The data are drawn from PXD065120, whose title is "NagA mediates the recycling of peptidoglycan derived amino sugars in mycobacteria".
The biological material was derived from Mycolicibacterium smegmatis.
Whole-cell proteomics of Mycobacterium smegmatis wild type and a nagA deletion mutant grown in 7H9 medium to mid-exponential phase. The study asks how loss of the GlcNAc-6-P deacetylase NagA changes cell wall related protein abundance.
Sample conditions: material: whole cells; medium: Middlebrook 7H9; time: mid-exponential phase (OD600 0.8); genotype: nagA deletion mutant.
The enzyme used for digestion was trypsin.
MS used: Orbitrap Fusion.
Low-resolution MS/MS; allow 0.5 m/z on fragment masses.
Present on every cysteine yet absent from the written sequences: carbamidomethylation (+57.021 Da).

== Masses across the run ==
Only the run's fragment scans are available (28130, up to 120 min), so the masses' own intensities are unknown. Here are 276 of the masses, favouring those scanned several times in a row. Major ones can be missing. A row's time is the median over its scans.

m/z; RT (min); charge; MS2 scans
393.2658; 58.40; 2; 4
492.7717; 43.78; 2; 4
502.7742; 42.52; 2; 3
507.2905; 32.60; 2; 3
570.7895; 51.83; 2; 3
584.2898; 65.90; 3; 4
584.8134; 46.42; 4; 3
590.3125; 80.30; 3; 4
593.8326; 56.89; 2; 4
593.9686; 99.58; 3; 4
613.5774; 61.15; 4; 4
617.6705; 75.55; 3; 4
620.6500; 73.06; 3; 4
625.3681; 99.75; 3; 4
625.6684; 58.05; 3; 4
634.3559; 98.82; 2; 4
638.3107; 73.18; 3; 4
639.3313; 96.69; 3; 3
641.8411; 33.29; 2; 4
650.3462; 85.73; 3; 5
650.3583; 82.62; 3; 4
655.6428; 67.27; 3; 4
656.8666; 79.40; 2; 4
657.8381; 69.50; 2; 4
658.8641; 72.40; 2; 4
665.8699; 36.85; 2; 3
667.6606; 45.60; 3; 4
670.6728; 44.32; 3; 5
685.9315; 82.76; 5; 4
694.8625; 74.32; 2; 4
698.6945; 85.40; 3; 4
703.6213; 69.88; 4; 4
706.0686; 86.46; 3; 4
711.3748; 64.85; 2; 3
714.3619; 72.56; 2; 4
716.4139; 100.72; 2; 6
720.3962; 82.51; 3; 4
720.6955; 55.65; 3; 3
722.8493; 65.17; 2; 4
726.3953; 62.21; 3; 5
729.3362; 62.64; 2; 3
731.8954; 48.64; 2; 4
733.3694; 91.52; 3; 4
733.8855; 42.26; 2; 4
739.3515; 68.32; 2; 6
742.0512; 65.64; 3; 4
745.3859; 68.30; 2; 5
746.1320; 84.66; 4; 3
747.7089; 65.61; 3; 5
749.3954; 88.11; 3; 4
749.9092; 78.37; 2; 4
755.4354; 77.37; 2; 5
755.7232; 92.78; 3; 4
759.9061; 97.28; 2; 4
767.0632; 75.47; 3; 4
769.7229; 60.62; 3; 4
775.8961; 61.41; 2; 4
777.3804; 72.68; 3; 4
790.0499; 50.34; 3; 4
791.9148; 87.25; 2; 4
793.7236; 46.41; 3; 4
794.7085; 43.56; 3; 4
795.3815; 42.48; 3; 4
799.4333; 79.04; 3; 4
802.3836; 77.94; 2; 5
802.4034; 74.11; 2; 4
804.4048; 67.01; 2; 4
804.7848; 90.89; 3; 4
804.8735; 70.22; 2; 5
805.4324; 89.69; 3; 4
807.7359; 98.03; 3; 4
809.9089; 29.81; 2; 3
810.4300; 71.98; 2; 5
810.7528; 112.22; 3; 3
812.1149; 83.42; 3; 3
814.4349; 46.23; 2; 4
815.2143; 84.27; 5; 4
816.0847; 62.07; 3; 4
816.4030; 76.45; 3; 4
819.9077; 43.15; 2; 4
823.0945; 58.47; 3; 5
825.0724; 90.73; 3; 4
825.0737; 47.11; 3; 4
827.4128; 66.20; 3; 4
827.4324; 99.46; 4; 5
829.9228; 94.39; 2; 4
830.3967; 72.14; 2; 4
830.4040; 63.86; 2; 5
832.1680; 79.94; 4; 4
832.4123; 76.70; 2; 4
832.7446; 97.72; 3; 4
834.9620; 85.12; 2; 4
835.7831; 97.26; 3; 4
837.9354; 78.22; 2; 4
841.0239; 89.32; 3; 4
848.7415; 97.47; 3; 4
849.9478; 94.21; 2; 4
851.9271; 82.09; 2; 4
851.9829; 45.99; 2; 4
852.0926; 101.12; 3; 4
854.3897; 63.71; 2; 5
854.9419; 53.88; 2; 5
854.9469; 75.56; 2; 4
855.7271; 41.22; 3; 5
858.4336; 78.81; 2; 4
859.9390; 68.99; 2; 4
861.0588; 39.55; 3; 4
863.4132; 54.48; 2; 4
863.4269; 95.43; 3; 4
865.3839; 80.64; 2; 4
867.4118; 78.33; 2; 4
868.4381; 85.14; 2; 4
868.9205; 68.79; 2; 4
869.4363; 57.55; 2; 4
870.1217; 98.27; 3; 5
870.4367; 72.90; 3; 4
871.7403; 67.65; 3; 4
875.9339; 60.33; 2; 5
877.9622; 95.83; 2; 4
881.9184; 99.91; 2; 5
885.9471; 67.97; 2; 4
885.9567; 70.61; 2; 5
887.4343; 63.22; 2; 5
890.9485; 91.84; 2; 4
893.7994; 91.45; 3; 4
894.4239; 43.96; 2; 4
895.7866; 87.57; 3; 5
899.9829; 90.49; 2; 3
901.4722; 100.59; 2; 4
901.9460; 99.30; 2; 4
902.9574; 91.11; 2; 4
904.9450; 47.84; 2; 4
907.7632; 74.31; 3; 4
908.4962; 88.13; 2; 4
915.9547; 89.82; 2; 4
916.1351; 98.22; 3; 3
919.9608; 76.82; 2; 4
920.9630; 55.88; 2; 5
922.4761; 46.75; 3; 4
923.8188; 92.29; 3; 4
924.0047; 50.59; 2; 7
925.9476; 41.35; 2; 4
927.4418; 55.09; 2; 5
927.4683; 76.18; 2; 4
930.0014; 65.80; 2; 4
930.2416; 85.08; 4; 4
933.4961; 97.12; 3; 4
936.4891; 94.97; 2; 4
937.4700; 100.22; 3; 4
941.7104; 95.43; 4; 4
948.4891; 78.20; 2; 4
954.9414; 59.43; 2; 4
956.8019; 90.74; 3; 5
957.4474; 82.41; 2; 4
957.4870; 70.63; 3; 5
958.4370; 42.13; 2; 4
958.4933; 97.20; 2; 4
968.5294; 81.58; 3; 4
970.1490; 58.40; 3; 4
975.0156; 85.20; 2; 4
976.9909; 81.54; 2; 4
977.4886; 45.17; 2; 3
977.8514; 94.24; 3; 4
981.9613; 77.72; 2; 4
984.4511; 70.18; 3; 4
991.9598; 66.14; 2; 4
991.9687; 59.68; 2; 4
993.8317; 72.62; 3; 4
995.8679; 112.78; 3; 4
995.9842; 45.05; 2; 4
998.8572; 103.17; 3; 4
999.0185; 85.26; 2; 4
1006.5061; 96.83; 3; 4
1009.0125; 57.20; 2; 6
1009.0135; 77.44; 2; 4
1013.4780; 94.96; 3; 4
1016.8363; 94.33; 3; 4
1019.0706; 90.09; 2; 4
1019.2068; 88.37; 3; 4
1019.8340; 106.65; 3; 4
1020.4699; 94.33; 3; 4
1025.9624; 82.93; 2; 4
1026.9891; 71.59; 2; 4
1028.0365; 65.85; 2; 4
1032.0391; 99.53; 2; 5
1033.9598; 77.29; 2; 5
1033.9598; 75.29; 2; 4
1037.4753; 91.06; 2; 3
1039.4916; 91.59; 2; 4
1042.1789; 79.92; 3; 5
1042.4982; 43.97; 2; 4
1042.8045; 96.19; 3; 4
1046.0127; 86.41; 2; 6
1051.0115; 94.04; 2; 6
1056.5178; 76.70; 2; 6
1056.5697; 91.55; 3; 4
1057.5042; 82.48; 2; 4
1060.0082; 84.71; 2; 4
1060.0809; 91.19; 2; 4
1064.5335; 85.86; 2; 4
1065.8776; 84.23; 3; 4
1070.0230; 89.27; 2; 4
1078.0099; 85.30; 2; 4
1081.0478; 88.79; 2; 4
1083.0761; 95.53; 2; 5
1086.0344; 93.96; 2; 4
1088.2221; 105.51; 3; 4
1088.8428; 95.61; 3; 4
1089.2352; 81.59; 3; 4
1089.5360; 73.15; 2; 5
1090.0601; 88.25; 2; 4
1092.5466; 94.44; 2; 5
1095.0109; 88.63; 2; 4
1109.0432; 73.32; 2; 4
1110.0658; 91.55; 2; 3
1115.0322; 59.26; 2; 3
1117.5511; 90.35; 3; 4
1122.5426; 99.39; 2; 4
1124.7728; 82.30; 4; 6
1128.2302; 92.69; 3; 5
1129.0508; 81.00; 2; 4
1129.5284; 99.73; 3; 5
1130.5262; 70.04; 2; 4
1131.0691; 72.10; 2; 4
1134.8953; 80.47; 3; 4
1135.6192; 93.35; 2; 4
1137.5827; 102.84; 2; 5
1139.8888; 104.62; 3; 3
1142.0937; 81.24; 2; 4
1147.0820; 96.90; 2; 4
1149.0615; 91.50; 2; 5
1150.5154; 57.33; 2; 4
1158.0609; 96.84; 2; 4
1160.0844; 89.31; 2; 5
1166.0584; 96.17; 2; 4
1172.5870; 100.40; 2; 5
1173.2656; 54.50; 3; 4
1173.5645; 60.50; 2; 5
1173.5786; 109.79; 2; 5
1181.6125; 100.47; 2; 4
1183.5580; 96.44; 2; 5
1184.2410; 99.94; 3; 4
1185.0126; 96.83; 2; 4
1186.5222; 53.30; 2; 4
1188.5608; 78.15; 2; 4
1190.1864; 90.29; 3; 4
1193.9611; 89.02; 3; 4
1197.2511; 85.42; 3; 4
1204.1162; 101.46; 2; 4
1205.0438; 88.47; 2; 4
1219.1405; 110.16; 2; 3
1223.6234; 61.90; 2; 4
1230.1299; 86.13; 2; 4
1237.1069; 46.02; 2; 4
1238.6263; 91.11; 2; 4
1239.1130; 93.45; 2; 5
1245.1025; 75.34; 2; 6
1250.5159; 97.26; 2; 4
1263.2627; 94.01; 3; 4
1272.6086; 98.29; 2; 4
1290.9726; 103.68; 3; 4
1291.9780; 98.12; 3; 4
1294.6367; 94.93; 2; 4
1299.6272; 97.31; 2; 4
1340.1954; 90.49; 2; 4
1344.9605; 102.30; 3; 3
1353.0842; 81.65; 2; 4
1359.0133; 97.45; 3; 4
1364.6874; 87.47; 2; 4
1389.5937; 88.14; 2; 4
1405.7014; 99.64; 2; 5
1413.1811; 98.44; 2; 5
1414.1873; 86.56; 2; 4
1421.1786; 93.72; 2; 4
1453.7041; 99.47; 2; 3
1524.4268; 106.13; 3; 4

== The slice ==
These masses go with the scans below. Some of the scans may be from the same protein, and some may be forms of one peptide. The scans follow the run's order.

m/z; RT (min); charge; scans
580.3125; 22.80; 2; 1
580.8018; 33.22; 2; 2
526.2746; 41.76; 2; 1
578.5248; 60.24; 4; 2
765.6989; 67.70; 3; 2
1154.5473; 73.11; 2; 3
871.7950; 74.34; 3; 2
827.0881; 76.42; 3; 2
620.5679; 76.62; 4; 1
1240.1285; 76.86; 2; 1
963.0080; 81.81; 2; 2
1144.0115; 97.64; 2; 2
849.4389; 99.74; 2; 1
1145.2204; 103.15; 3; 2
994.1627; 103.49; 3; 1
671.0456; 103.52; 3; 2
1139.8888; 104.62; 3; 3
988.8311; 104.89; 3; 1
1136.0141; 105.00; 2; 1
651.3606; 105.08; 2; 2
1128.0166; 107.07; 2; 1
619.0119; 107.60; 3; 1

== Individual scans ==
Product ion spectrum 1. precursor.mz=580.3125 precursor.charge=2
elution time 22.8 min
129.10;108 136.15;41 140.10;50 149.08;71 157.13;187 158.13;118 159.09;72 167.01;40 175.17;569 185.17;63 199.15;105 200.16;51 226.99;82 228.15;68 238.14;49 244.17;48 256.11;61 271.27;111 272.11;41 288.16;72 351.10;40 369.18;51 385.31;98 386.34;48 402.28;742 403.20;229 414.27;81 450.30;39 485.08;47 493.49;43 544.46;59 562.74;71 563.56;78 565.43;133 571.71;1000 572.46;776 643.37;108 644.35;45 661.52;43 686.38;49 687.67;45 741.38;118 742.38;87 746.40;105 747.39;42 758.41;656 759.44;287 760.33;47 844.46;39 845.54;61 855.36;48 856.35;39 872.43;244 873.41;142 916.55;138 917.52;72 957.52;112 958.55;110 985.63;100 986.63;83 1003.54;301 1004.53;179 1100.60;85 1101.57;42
Labelled peaks:
175.17 y1 +R
288.16 y2 +L
402.28 y3 +N
746.40 y7
845.54 y8 +V
916.55 y9 +A
1003.54 y10 +S
244.17 b2 +RS
414.27 b4 +AV
643.37 b7 +SAA
758.41 b8 +D
872.43 b9 +N
985.63 b10 +L
157.13 y1-H2O
271.27 y2-NH3
385.31 y3-NH3
741.38 b8-NH3
855.36 b9-NH3
129.10 a1
844.46 a9
957.52 a10
571.71 prec-H2O++
403.20 y3 isotope
644.35 b7 isotope
747.39 y7 isotope
759.44 b8 isotope
873.41 b9 isotope
917.52 y9 isotope
1004.53 y10 isotope
Rank 1: RSAVSAADNLR [very high]

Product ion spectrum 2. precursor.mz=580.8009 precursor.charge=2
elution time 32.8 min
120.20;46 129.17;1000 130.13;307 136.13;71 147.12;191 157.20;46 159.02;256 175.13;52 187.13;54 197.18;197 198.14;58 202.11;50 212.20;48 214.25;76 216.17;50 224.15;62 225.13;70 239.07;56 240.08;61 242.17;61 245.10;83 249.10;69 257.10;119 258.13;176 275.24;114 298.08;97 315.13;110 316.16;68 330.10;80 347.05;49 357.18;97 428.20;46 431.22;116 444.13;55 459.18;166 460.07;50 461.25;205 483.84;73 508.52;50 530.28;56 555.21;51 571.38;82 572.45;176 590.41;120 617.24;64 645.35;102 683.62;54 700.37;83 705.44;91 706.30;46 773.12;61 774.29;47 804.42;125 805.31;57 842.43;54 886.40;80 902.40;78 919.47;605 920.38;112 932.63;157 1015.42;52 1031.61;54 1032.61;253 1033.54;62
Labelled peaks:
147.12 y1 +K
275.24 y2 +Q
461.25 y3 +W
590.41 y4 +E
705.44 y5 +D
804.42 y6 +V
919.47 y7 +D
1032.61 y8 +I
242.17 b2 +KI
357.18 b3 +D
571.38 b5 +VD
700.37 b6 +E
886.40 b7 +W
129.17 y1-H2O
257.10 y2-H2O
258.13 y2-NH3
902.40 y7-NH3
1015.42 y8-NH3
224.15 b2-H2O
225.13 b2-NH3
214.25 a2
159.02 Imm-W
706.30 y5 isotope
805.31 y6 isotope
920.38 y7 isotope
1033.54 y8 isotope
Rank 1: KIDVDEWQK [very high]

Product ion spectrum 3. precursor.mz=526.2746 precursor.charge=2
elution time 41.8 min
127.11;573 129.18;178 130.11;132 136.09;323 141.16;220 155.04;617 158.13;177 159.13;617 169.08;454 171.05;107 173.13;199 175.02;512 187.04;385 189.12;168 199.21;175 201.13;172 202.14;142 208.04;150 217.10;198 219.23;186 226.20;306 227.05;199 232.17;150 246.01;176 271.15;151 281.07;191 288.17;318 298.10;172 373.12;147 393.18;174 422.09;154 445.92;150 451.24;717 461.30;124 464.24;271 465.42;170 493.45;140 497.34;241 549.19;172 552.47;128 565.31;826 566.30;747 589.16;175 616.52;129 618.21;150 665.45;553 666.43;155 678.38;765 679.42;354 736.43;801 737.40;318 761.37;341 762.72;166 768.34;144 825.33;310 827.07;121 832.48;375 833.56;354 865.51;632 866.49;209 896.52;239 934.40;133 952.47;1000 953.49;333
Labelled peaks:
175.02 y1 +R
451.24 y3 +YL
566.30 y4 +D
665.45 y5 +V
736.43 y6 +A
865.51 y7 +E
952.47 y8 +S
187.04 b2 +VS
158.13 y1-NH3
271.15 y2-NH3
169.08 b2-H2O
298.10 b3-H2O
159.13 a2
288.17 y2 or a3
136.09 Imm-Y
666.43 y5 isotope
737.40 y6 isotope
866.49 y7 isotope
953.49 y8 isotope
Rank 1: VSEAVDYLR [very high]

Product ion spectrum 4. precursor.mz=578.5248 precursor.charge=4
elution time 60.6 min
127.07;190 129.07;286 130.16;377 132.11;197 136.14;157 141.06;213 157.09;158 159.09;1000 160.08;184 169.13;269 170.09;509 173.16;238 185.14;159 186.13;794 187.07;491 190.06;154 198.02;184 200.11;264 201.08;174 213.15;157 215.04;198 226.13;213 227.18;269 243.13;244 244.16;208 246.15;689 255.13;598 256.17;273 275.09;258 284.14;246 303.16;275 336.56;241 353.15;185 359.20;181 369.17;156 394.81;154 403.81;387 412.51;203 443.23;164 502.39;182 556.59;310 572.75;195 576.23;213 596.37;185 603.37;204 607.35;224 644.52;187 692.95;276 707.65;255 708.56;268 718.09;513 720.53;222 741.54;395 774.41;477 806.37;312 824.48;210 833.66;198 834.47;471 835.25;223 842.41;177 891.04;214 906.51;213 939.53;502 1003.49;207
Labelled peaks:
359.20 y3 +ALR
607.35 y5 +TM(ox)
720.53 y6 +I
906.51 y8 +GE
1003.49 y9 +P
502.39 y9++
275.09 b2 +HH
576.23 b5 +DGE
824.48 b7 +FT
157.09 y1-H2O
806.37 b7-H2O
Rank 1: HHDGEFTIADGQPGEITM(ox)ALR [high]

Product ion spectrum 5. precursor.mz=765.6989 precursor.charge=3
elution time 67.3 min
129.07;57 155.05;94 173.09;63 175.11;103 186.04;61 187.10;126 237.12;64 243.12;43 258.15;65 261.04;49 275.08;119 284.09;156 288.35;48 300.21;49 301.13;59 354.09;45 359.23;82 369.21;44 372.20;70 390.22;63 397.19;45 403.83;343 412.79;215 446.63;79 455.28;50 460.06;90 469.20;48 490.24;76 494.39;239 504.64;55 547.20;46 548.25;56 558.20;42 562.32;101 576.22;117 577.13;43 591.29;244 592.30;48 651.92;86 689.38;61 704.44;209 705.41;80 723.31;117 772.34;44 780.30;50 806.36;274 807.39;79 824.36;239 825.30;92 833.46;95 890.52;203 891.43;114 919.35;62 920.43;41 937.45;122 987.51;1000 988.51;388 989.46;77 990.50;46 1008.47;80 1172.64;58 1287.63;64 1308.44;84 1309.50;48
Against scan 4, this peptide measures about 16.00 Da lighter. Shared peaks include scan 4's b2, b5, b7 and y3. Shifted by that mass, divided by the ion's charge: that scan's y5 to 591.29, y6 to 704.44, y8 to 890.52, y9 to 987.51, y9++ to 494.39.
Labelled peaks:
175.11 y1 +R
288.35 y2 +L
359.23 y3 +A
490.24 y4 +M
591.29 y5 +T
704.44 y6 +I
833.46 y7 +E
890.52 y8 +G
987.51 y9 +P
494.39 y9++
1172.64 y11 +GQ
1287.63 y12 +D
275.08 b2 +HH
390.22 b3 +D
576.22 b5 +GE
723.31 b6 +F
824.36 b7 +T
412.79 b7++
937.45 b8 +I
1008.47 b9 +A
562.32 b10++ +D
1308.44 b12 +GQ
372.20 b3-H2O
806.36 b7-H2O
403.83 b7-H2O++
919.35 b8-H2O
548.25 a5
577.13 b5 isotope
592.30 y5 isotope
705.41 y6 isotope
807.39 b7-H2O isotope
825.30 b7 isotope
891.43 y8 isotope
920.43 b8-H2O isotope
988.51 y9 isotope
1309.50 b12 isotope
Rank 1: HHDGEFTIADGQPGEITMALR [very high]

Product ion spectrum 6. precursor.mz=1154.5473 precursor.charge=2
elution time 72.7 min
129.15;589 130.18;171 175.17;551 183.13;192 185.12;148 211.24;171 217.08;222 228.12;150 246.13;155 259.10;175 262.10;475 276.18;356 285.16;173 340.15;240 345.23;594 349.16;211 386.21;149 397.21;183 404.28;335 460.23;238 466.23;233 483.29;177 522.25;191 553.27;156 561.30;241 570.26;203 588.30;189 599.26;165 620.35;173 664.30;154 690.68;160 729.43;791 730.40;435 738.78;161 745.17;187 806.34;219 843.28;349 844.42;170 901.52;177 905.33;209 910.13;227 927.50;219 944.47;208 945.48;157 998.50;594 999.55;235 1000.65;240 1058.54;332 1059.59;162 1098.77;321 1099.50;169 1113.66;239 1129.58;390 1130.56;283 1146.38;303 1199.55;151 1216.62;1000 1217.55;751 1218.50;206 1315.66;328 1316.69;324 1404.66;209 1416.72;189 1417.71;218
Labelled peaks:
175.17 y1 +R
345.23 y3 +AV
460.23 y4 +D
561.30 y5 +T
729.43 y7 +PA
843.28 y8 +N
944.47 y9 +T
1058.54 y10 +N
1129.58 y11 +A
1216.62 y12 +S
1315.66 y13 +V
1416.72 y14 +T
262.10 b2 +M(ox)N
349.16 b3 +S
927.50 y9-NH3
1199.55 y12-NH3
599.26 b6-NH3
588.30 a6
1146.38 prec-NH3++
730.40 y7 isotope
844.42 y8 isotope
945.48 y9 isotope
1059.59 y10 isotope
1130.56 y11 isotope
1217.55 y12 isotope
1316.69 y13 isotope
Rank 1: M(ox)NSGPLEFTVSANTNPATDAVR [very high]

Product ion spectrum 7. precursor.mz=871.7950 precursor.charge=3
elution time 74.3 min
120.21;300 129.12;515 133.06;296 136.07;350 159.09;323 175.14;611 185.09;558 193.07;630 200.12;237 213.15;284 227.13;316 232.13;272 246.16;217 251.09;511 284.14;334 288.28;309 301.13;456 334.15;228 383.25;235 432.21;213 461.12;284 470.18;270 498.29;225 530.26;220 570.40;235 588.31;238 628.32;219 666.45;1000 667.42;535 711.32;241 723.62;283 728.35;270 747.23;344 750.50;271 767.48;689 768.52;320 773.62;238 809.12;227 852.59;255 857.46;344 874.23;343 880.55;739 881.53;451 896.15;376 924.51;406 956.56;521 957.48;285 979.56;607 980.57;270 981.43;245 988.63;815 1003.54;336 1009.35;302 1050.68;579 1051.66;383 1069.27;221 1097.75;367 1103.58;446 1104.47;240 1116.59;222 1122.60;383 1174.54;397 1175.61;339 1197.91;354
Labelled peaks:
246.16 y2 +VK
383.25 y3 +H
470.18 y4 +S
666.45 y6 +PV
767.48 y7 +T
880.55 y8 +I
979.56 y9 +V
1050.68 y10 +A
200.12 b2 +KA
193.07 b5++ +GAG
728.35 b8 +EIT
857.46 b9 +E
956.56 b10 +V
1103.58 b11 +F
1174.54 b12 +A
747.23 b15++ +CGT
750.50 y7-NH3
773.62 b16-H2O++
809.12 b17-H2O++
129.12 y1-H2O or b3++
711.32 b8-NH3 or y14-H2O++
120.21 Imm-F
667.42 y6 isotope
768.52 y7 isotope
881.53 y8 isotope
957.48 b10 isotope
980.57 y9 isotope
1051.66 y10 isotope
1104.47 b11 isotope
1175.61 b12 isotope
Rank 1: KAGAGEITEVFACGTAAVITPVSHVK [very high]

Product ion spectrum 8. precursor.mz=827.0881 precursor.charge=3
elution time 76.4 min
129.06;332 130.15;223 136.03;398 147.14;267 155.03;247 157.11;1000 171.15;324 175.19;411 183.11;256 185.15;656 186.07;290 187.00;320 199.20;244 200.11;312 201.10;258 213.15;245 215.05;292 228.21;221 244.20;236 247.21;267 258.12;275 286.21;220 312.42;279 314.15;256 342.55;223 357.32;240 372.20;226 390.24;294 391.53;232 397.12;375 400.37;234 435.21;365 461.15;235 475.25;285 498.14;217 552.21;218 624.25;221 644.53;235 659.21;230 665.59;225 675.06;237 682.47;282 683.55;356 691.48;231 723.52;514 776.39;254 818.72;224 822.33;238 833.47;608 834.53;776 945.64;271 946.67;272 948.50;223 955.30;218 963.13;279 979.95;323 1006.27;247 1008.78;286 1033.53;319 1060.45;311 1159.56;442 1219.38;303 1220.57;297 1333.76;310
Labelled peaks:
175.19 y1 +R
435.21 y3 +ME
776.39 y6 +LID
833.47 y7 +G
1033.53 y9 +SL
185.15 b2 +AI
314.15 b3 +E
682.47 b19+++
157.11 a2 or y1-H2O
286.21 a3 or y2-H2O
Rank 1: AIENPKDHLELGESLGLIDMER [high]

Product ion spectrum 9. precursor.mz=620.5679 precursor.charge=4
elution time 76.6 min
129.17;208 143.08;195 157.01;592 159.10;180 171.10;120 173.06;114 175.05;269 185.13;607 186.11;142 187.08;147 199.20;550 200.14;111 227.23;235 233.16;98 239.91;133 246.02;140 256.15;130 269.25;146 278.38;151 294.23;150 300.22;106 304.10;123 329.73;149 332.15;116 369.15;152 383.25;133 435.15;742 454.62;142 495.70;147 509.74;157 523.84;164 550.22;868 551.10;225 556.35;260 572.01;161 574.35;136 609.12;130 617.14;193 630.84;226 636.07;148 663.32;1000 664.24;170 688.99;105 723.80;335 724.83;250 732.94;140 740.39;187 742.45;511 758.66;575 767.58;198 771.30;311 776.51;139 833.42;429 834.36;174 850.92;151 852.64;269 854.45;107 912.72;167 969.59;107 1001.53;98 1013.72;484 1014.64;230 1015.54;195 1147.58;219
The same neutral mass as scan 8, in a different charge state and at about the same time. Recurring here: scan 8's b2, y1, y3, y6 and y7.
Labelled peaks:
175.05 y1 +R
304.10 y2 +E
435.15 y3 +M
550.22 y4 +D
663.32 y5 +I
332.15 y5++
776.51 y6 +L
833.42 y7 +G
185.13 b2 +AI
509.74 b9++
1147.58 b10 +E
574.35 b10++
630.84 b11++ +L
723.80 b13++ +GE
767.58 b14++ +S
852.64 b16++ +LG
1001.53 b9-NH3
758.66 b14-H2O++
740.39 a7
157.01 y1-H2O or a2
551.10 y4 isotope
664.24 y5 isotope
834.36 y7 isotope
Rank 1: AIENPKDHLELGESLGLIDMER [very high]

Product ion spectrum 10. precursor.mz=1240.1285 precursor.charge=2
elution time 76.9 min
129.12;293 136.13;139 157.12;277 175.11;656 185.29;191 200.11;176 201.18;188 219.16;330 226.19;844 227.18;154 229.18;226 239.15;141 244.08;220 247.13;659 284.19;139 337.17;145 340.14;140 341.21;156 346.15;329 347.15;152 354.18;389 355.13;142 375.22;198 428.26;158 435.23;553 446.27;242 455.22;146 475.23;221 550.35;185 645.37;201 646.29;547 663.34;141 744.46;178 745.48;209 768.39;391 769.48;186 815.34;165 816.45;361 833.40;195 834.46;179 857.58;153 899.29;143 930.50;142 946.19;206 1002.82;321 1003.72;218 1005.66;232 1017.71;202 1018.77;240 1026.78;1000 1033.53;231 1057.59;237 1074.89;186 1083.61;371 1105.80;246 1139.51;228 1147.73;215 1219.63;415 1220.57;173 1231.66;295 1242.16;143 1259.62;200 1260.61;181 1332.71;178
The same neutral mass as scan 8, in a different charge state and at about the same time. Recurring here: scan 8's b2, y1, y3, y7 and y9.
Labelled peaks:
175.11 y1 +R
435.23 y3 +ME
550.35 y4 +D
663.34 y5 +I
833.40 y7 +GL
1033.53 y9 +SL
1219.63 y11 +GE
1332.71 y12 +L
1026.78 y18++
1083.61 y19++ +N
185.29 b2 +AI
428.26 b4 +EN
768.39 b7 +PKD
1147.73 b10 +HLE
645.37 y5-H2O
646.29 y5-NH3
816.45 y7-NH3
157.12 a2 or y1-H2O
769.48 b7 isotope
1220.57 y11 isotope
Rank 1: AIENPKDHLELGESLGLIDMER [very high]

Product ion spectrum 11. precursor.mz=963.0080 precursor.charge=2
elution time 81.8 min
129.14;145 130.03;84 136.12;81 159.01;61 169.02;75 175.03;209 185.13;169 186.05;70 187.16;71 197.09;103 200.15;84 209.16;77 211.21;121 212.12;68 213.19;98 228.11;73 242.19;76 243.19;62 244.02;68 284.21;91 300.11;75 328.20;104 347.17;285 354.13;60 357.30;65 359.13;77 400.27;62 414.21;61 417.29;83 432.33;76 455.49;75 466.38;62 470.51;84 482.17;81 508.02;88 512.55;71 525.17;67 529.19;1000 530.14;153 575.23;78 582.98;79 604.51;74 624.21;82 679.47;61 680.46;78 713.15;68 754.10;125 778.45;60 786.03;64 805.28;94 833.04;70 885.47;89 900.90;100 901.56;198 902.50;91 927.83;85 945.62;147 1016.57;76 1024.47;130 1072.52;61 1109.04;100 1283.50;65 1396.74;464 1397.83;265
Labelled peaks:
175.03 y1 +R
347.17 y3 +TA
901.56 y9
1016.57 y10 +D
1396.74 y14
414.21 b4
529.19 b5 +D
1024.47 b10
211.21 b2-NH3
200.15 a2
530.14 b5 isotope
902.50 y9 isotope
1397.83 y14 isotope
Rank 1: ARGEDPALVDALLAADTAR [very high]

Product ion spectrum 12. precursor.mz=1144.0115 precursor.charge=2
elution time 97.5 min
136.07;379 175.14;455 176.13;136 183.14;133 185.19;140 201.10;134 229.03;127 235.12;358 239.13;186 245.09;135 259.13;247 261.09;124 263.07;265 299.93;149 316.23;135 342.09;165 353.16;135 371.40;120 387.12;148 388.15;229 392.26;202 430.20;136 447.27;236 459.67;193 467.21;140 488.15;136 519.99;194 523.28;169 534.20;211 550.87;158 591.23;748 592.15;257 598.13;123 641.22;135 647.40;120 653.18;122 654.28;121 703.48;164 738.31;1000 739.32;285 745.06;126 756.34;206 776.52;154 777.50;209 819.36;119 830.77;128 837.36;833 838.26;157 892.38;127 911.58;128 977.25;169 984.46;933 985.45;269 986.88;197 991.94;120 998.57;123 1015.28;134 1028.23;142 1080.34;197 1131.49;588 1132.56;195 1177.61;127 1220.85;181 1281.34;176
Labelled peaks:
175.14 y1 +R
447.27 y5
534.20 y6 +S
591.23 y7 +G
738.31 y8 +F
837.36 y9 +V
984.46 y10 +F
1131.49 y11 +F
263.07 b2 +YV
392.26 b3 +E
430.20 y5-NH3
819.36 y9-H2O
245.09 b2-H2O
235.12 a2
1015.28 a9
592.15 y7 isotope
739.32 y8 isotope
838.26 y9 isotope
985.45 y10 isotope
1132.56 y11 isotope
Rank 1: YVEEM(ox)GGM(ox)NLFFVFGSGGSAR [very high]

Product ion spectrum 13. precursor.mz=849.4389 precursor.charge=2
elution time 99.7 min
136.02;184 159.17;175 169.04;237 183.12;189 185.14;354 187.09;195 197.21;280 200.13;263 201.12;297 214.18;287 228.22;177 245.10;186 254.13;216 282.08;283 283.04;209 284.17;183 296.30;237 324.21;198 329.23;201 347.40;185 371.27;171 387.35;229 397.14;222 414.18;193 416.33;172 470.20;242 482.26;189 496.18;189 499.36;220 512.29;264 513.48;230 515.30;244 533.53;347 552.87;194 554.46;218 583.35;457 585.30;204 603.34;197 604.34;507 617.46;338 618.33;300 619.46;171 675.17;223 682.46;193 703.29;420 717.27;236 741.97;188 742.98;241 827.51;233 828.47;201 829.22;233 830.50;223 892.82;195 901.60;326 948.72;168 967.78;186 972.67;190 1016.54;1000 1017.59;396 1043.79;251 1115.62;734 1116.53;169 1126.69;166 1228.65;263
Against scan 11, the neutral mass is about 227.14 Da lighter. The peaks in common include scan 11's y3, y9 and y10. Moved by the same mass: scan 11's b4 to 187.09 (b2 here).
Labelled peaks:
347.40 y3 +TAR
533.53 y5 +AD
604.34 y6 +A
717.27 y7 +L
830.50 y8 +L
901.60 y9 +A
1016.54 y10 +D
1115.62 y11 +V
1228.65 y12 +L
187.09 b2 +GE
470.20 b5 +DPA
583.35 b6 +L
682.46 b7 +V
228.22 y2-H2O
329.23 y3-H2O
515.30 y5-H2O
169.04 b2-H2O
159.17 a2
371.27 a4
1017.59 y10 isotope
1116.53 y11 isotope
Rank 1: GEDPALVDALLAADTAR [very high]

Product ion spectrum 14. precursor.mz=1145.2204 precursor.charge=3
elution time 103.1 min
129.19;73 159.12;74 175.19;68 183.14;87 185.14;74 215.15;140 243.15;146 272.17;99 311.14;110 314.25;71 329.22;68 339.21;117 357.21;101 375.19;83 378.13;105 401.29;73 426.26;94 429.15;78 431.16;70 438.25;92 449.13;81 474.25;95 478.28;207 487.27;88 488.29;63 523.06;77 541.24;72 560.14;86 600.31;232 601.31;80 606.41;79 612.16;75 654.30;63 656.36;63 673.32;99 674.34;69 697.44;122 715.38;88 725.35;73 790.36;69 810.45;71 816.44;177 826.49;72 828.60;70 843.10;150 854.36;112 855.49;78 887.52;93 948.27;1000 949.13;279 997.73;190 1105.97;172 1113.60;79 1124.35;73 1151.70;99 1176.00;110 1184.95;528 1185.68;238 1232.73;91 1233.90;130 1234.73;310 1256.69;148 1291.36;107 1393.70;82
Labelled peaks:
175.19 y1 +R
272.17 y2 +P
329.22 y3 +G
487.27 y5 +SA
600.31 y6 +L
715.38 y7 +D
828.60 y8 +L
1185.68 y11 +DEI
1256.69 y12 +A
1393.70 y13 +H
843.10 y16++ +AGY
948.27 y18++ +PL
997.73 y19++ +V
1105.97 y21++ +SE
1184.95 y23++ +GT
790.36 y23+++
243.15 b2 +LE
314.25 b3 +A
429.15 b4 +D
854.36 b7 +DM(ox)Y
656.36 b12++
311.14 y3-H2O
810.45 y8-H2O
673.32 b6-H2O
215.15 a2
401.29 a4
697.44 y7-H2O or y13++
601.31 y6 isotope
855.49 b7 isotope
Rank 1: LEADDM(ox)YLVGTSEVPLAGYHADEILDLSAGPR [very high]

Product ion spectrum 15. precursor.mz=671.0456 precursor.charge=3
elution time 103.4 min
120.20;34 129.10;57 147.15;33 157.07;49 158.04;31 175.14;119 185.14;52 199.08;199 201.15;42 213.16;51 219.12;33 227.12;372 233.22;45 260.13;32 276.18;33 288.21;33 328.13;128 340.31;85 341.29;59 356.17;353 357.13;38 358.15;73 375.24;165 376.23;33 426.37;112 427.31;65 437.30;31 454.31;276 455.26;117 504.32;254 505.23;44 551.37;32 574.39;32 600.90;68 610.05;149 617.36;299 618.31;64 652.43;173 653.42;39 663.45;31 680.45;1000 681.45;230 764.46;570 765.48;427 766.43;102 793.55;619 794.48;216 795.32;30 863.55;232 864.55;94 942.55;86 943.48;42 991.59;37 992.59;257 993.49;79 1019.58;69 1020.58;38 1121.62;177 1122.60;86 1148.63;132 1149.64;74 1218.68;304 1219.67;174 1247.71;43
Labelled peaks:
175.14 y1 +R
288.21 y2 +L
375.24 y3 +S
504.32 y4 +E
617.36 y5 +I
764.46 y6 +F
863.55 y7 +V
992.59 y8 +E
1121.62 y9 +E
1218.68 y10 +P
610.05 y10++
454.31 b4
551.37 b5 +P
276.18 b5++
680.45 b6 +E
793.55 b7 +L
1019.58 b9 +PE
1148.63 b10 +E
1247.71 b11 +V
157.07 y1-H2O
358.15 y3-NH3
600.90 y10-H2O++
663.45 b6-NH3
129.10 a1
426.37 a4
652.43 a6
120.20 Imm-F
376.23 y3 isotope
505.23 y4 isotope
618.31 y5 isotope
681.45 b6 isotope
794.48 b7 isotope
864.55 y7 isotope
993.49 y8 isotope
1020.58 b9 isotope
1122.60 y9 isotope
1149.64 b10 isotope
1219.67 y10 isotope
Rank 1: RLAIPELPEEVFIESLR [very high]

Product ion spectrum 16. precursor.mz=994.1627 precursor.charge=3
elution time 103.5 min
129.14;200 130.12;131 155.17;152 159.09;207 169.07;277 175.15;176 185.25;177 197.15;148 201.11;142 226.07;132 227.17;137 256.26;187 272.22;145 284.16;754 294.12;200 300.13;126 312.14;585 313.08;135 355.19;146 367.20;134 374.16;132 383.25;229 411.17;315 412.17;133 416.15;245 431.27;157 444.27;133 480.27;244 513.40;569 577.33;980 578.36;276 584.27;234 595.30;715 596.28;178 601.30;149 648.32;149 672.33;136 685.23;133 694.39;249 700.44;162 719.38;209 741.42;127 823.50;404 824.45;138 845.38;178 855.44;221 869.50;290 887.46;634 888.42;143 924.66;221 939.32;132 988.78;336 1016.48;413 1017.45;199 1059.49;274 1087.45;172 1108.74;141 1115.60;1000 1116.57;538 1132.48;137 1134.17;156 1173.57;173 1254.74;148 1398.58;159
Labelled peaks:
294.12 y2 +M(ox)K
480.27 y3 +W
577.33 y4 +P
648.32 y5 +A
719.38 y6 +A
887.46 y8 +PA
444.27 y8++
1059.49 y10 +AT
416.15 b3 +FMH
513.40 b4 +P
685.23 b6 +GD
1016.48 b9 +ALF
1115.60 b10 +V
1398.58 b13 +PGE
855.44 b16++ +PVD
129.14 y1-H2O
1254.74 y12-NH3
924.66 y18-H2O++
869.50 b8 or y8-H2O
159.09 Imm-W
578.36 y4 isotope
888.42 y8 isotope
1017.45 b9 isotope
1116.57 b10 isotope
Rank 1: FMHPGDALFVPGEPVDVLATPAAAPWM(ox)K [very high]

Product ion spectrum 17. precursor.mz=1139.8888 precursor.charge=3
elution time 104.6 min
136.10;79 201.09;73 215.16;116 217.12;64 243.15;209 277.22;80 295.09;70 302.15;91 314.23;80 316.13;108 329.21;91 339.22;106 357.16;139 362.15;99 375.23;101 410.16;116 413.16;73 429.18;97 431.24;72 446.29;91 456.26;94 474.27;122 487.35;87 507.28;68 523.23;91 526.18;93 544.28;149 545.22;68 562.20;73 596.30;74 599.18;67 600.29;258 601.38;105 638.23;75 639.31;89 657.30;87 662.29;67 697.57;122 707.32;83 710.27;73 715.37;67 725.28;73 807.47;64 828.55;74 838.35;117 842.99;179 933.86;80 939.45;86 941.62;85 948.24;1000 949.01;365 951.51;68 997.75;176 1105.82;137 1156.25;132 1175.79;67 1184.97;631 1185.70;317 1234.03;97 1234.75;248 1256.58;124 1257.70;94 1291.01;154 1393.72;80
Against scan 14, the neutral mass is about 15.99 Da lighter. Recurring here: that scan's y11, y12, y13, y16++, y18++, y19++, y21++ and y23++. Moved by the same mass: that scan's b7 to 838.35.
Labelled peaks:
329.21 y3 +GPR
487.35 y5 +SA
600.29 y6 +L
715.37 y7 +D
828.55 y8 +L
941.62 y9 +I
1185.70 y11 +DE
1256.58 y12 +A
1393.72 y13 +H
807.47 y15++ +GY
842.99 y16++ +A
948.24 y18++ +PL
997.75 y19++ +V
1105.82 y21++ +SE
1156.25 y22++ +T
1184.97 y23++ +G
1234.03 y24++ +V
1291.01 y25++ +L
243.15 b2 +LE
314.23 b3 +A
429.18 b4 +D
544.28 b5 +D
838.35 b7 +MY
951.51 b8 +L
1175.79 y23-H2O++
526.18 b5-H2O
657.30 b6-H2O
215.16 a2 or b4++
136.10 Imm-Y
545.22 b5 isotope
601.38 y6 isotope
1257.70 y12 isotope
Rank 1: LEADDMYLVGTSEVPLAGYHADEILDLSAGPR [very high]

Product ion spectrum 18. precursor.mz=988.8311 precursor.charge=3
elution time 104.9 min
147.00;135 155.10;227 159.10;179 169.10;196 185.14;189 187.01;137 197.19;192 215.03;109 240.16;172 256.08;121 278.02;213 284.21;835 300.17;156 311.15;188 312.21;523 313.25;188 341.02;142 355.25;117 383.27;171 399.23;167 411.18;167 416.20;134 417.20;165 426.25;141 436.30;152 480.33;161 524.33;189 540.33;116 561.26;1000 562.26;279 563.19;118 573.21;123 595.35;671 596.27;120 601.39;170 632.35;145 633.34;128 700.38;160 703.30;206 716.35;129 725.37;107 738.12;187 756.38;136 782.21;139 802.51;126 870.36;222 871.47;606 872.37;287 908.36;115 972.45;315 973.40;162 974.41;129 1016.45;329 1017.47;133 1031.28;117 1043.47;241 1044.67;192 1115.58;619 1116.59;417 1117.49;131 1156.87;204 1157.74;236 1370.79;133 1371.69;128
Against scan 16, this peptide measures about 15.99 Da lighter. Shared peaks include scan 16's b3, b9 and b10. Moved by the same mass: scan 16's y2 to 278.02, y4 to 561.26, y5 to 632.35, y6 to 703.30, y8 to 871.47.
Labelled peaks:
147.00 y1 +K
278.02 y2 +M
561.26 y4 +PW
632.35 y5 +A
703.30 y6 +A
871.47 y8 +PA
436.30 y8++
972.45 y9 +T
1043.47 y10 +A
1370.79 y13 +DVL
416.20 b3 +FMH
1016.45 b9
1115.58 b10 +V
756.38 b7 or y7-H2O
159.10 Imm-W
562.26 y4 isotope
872.37 y8 isotope
973.40 y9 isotope
1017.47 b9 isotope
1116.59 b10 isotope
1371.69 y13 isotope
Rank 1: FMHPGDALFVPGEPVDVLATPAAAPWMK [very high]

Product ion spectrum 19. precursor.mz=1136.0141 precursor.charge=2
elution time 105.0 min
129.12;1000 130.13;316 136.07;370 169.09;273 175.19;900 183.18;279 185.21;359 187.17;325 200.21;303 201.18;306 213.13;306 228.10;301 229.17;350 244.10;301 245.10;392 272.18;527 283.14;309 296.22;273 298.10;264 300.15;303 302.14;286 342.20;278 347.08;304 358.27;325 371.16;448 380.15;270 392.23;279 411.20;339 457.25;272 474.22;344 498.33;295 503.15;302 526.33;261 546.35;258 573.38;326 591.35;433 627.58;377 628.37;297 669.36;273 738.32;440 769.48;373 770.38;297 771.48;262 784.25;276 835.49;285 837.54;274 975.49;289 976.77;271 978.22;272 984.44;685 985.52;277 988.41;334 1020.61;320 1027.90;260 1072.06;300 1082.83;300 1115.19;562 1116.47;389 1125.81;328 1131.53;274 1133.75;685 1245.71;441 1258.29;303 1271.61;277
Against scan 12, the neutral mass is about 15.99 Da lighter. Shared peaks include scan 12's b3, y1, y7, y8, y9, y10 and y11.
Labelled peaks:
175.19 y1 +R
591.35 y7
738.32 y8 +F
837.54 y9 +V
984.44 y10 +F
1131.53 y11 +F
392.23 b3 +YVE
228.10 y2-H2O
245.10 b2-H2O
503.15 b4-H2O
985.52 y10 isotope
Rank 1: YVEEMGGM(ox)NLFFVFGSGGSAR [low] or YVEEM(ox)GGMNLFFVFGSGGSAR [very low]

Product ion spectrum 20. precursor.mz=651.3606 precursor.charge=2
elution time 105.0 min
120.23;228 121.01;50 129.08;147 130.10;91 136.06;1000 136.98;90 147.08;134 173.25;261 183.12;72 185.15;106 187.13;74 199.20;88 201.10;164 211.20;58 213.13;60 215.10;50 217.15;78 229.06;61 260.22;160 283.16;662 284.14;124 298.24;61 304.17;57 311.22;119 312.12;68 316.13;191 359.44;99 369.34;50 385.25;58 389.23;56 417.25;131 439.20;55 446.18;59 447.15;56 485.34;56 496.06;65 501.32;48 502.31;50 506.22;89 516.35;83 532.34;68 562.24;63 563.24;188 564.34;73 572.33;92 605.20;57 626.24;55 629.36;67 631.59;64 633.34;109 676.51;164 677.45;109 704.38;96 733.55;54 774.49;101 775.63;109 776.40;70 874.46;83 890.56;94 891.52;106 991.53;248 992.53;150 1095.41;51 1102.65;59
Labelled peaks:
147.08 y1 +K
260.22 y2 +L
359.44 y3 +V
506.22 y4 +F
563.24 y5 +G
676.51 y6 +L
775.63 y7 +V
890.56 y8 +D
991.53 y9 +T
311.22 b2 +FY
626.24 b5 +TDV
129.08 y1-H2O
283.16 a2
136.06 Imm-Y
564.34 y5 isotope
992.53 y9 isotope
Rank 1: FYTDVLGFVLK [very high]

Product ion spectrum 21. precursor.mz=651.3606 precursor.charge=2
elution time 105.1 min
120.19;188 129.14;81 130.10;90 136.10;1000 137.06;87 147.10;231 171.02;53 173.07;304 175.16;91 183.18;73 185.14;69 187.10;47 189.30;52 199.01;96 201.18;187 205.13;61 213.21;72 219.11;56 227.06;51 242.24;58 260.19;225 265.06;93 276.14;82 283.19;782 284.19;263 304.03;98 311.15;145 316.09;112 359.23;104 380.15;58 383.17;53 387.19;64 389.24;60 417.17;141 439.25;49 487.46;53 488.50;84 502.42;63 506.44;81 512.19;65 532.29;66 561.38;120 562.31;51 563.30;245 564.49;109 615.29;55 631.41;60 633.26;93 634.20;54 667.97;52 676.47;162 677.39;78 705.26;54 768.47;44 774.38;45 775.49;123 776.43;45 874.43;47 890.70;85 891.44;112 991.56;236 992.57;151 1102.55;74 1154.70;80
The same precursor as scan 20 and at about the same time. The peaks in common include that scan's y1, y2, y3, y4, y5, y6, y7 and y9.
Labelled peaks:
147.10 y1 +K
260.19 y2 +L
359.23 y3 +V
506.44 y4 +F
563.30 y5 +G
676.47 y6 +L
775.49 y7 +V
991.56 y9 +TD
1154.70 y10 +Y
311.15 b2 +FY
129.14 y1-H2O
130.10 y1-NH3
242.24 y2-H2O
283.19 a2
768.47 a7
136.10 Imm-Y
564.49 y5 isotope
677.39 y6 isotope
776.43 y7 isotope
992.57 y9 isotope
Rank 1: FYTDVLGFVLK [very high]

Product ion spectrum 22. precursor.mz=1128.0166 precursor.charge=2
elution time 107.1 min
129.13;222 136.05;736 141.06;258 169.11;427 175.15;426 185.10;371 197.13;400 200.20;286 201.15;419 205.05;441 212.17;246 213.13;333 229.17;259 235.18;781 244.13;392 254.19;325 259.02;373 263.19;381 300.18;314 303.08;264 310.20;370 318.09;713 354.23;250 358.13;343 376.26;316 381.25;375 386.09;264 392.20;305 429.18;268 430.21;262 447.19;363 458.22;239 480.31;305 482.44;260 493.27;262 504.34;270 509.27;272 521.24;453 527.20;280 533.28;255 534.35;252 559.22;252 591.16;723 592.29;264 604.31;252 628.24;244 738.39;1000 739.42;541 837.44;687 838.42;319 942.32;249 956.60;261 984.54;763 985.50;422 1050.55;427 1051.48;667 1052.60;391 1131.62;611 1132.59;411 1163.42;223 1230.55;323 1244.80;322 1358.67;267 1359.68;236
Compared with scan 12, this peptide measures about 31.99 Da lighter. Recurring here: scan 12's b2, b3, y1, y5, y8, y9, y10 and y11.
Labelled peaks:
175.15 y1 +R
447.19 y5
738.39 y8 +FGS
837.44 y9 +V
984.54 y10 +F
1131.62 y11 +F
1244.80 y12 +L
1358.67 y13 +N
263.19 b2 +YV
392.20 b3 +E
521.24 b4 +E
229.17 y2-NH3
429.18 y5-H2O
235.18 a2
493.27 a4
739.42 y8 isotope
838.42 y9 isotope
985.50 y10 isotope
1132.59 y11 isotope
1359.68 y13 isotope
Rank 1: YVEEMGGMNLFFVFGSGGSAR [very high]

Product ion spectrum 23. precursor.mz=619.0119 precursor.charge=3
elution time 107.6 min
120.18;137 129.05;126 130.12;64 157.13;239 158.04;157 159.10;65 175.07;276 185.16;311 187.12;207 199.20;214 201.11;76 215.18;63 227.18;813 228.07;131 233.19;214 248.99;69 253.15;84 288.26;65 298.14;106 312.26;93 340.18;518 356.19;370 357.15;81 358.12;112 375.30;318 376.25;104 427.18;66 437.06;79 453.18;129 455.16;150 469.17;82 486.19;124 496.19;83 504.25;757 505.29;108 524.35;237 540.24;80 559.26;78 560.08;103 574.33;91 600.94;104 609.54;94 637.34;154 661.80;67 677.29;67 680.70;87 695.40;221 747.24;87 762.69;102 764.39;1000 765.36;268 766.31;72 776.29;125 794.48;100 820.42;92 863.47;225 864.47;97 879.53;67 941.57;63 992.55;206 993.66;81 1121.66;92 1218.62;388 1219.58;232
Against scan 15, the neutral mass is about 156.10 Da lighter. The peaks in common include that scan's y1, y2, y3, y4, y6, y9 and y10. Shifted by that mass: that scan's b4 to 298.14 (b3 here), b6 to 524.35 (b5 here), b7 to 637.34 (b6 here).
Labelled peaks:
175.07 y1 +R
288.26 y2 +L
375.30 y3 +S
504.25 y4 +E
764.39 y6 +FI
1121.66 y9 +EEV
1218.62 y10 +P
185.16 b2 +LA
298.14 b3 +I
524.35 b5 +PE
637.34 b6 +L
486.19 y4-H2O
600.94 y10-H2O++
157.13 a2 or y1-H2O
863.47 y7 or b8
992.55 y8 or b9
120.18 Imm-F
376.25 y3 isotope
505.29 y4 isotope
765.36 y6 isotope
1219.58 y10 isotope
Rank 1: LAIPELPEEVFIESLR [very high]

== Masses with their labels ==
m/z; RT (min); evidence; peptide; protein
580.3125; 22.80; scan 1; RSAVSAADNLR; serS
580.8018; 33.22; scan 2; KIDVDEWQK; ilvE
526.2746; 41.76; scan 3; VSEAVDYLR; Beta-lactamase-like protein (I7GEX7)
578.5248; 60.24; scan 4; HHDGEFTIADGQPGEITM(ox)ALR; ilvE
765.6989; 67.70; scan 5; HHDGEFTIADGQPGEITMALR; ilvE
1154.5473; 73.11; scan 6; M(ox)NSGPLEFTVSANTNPATDAVR; ilvE
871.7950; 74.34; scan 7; KAGAGEITEVFACGTAAVITPVSHVK; ilvE
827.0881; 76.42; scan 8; AIENPKDHLELGESLGLIDMER; serS
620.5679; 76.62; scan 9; AIENPKDHLELGESLGLIDMER; serS
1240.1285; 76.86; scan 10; AIENPKDHLELGESLGLIDMER; serS
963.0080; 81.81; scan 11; ARGEDPALVDALLAADTAR; serS
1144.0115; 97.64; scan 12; YVEEM(ox)GGM(ox)NLFFVFGSGGSAR; ilvE
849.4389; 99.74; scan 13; GEDPALVDALLAADTAR; serS
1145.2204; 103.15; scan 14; LEADDM(ox)YLVGTSEVPLAGYHADEILDLSAGPR; serS
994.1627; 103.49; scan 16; FMHPGDALFVPGEPVDVLATPAAAPWM(ox)K; Beta-lactamase-like protein (I7GEX7)
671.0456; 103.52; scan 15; RLAIPELPEEVFIESLR; ilvE
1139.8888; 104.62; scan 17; LEADDMYLVGTSEVPLAGYHADEILDLSAGPR; serS
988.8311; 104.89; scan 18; FMHPGDALFVPGEPVDVLATPAAAPWMK; Beta-lactamase-like protein (I7GEX7)
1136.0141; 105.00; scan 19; YVEEMGGM(ox)NLFFVFGSGGSAR (site uncertain); ilvE
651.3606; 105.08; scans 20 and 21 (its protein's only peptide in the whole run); FYTDVLGFVLK; Glyoxalase/bleomycin resistance protein/dioxygenase (I7FSY6) (rests on one peptide)
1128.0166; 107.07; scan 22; YVEEMGGMNLFFVFGSGGSAR; ilvE
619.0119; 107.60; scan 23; LAIPELPEEVFIESLR; ilvE

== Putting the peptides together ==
- Scans 1, 8, 9, 10, 11, 13, 14 and 17: 5 peptides of Serine--tRNA ligase (serS, A0R638). These scans cover residues 20-49, 129-150 and 216-247 of its 417 residues.
- Scans 2, 4, 5, 6, 7, 12, 15, 19, 22 and 23: 7 peptides of Branched-chain-amino-acid aminotransferase (ilvE, A0R066). These scans cover residues 1-22, 108-124, 237-257 and 291-346 of its 368 residues.
- Scans 3, 16 and 18: 2 peptides of Beta-lactamase-like protein (MSMEI_5676, I7GEX7). These scans cover residues 187-223 of its 269 residues.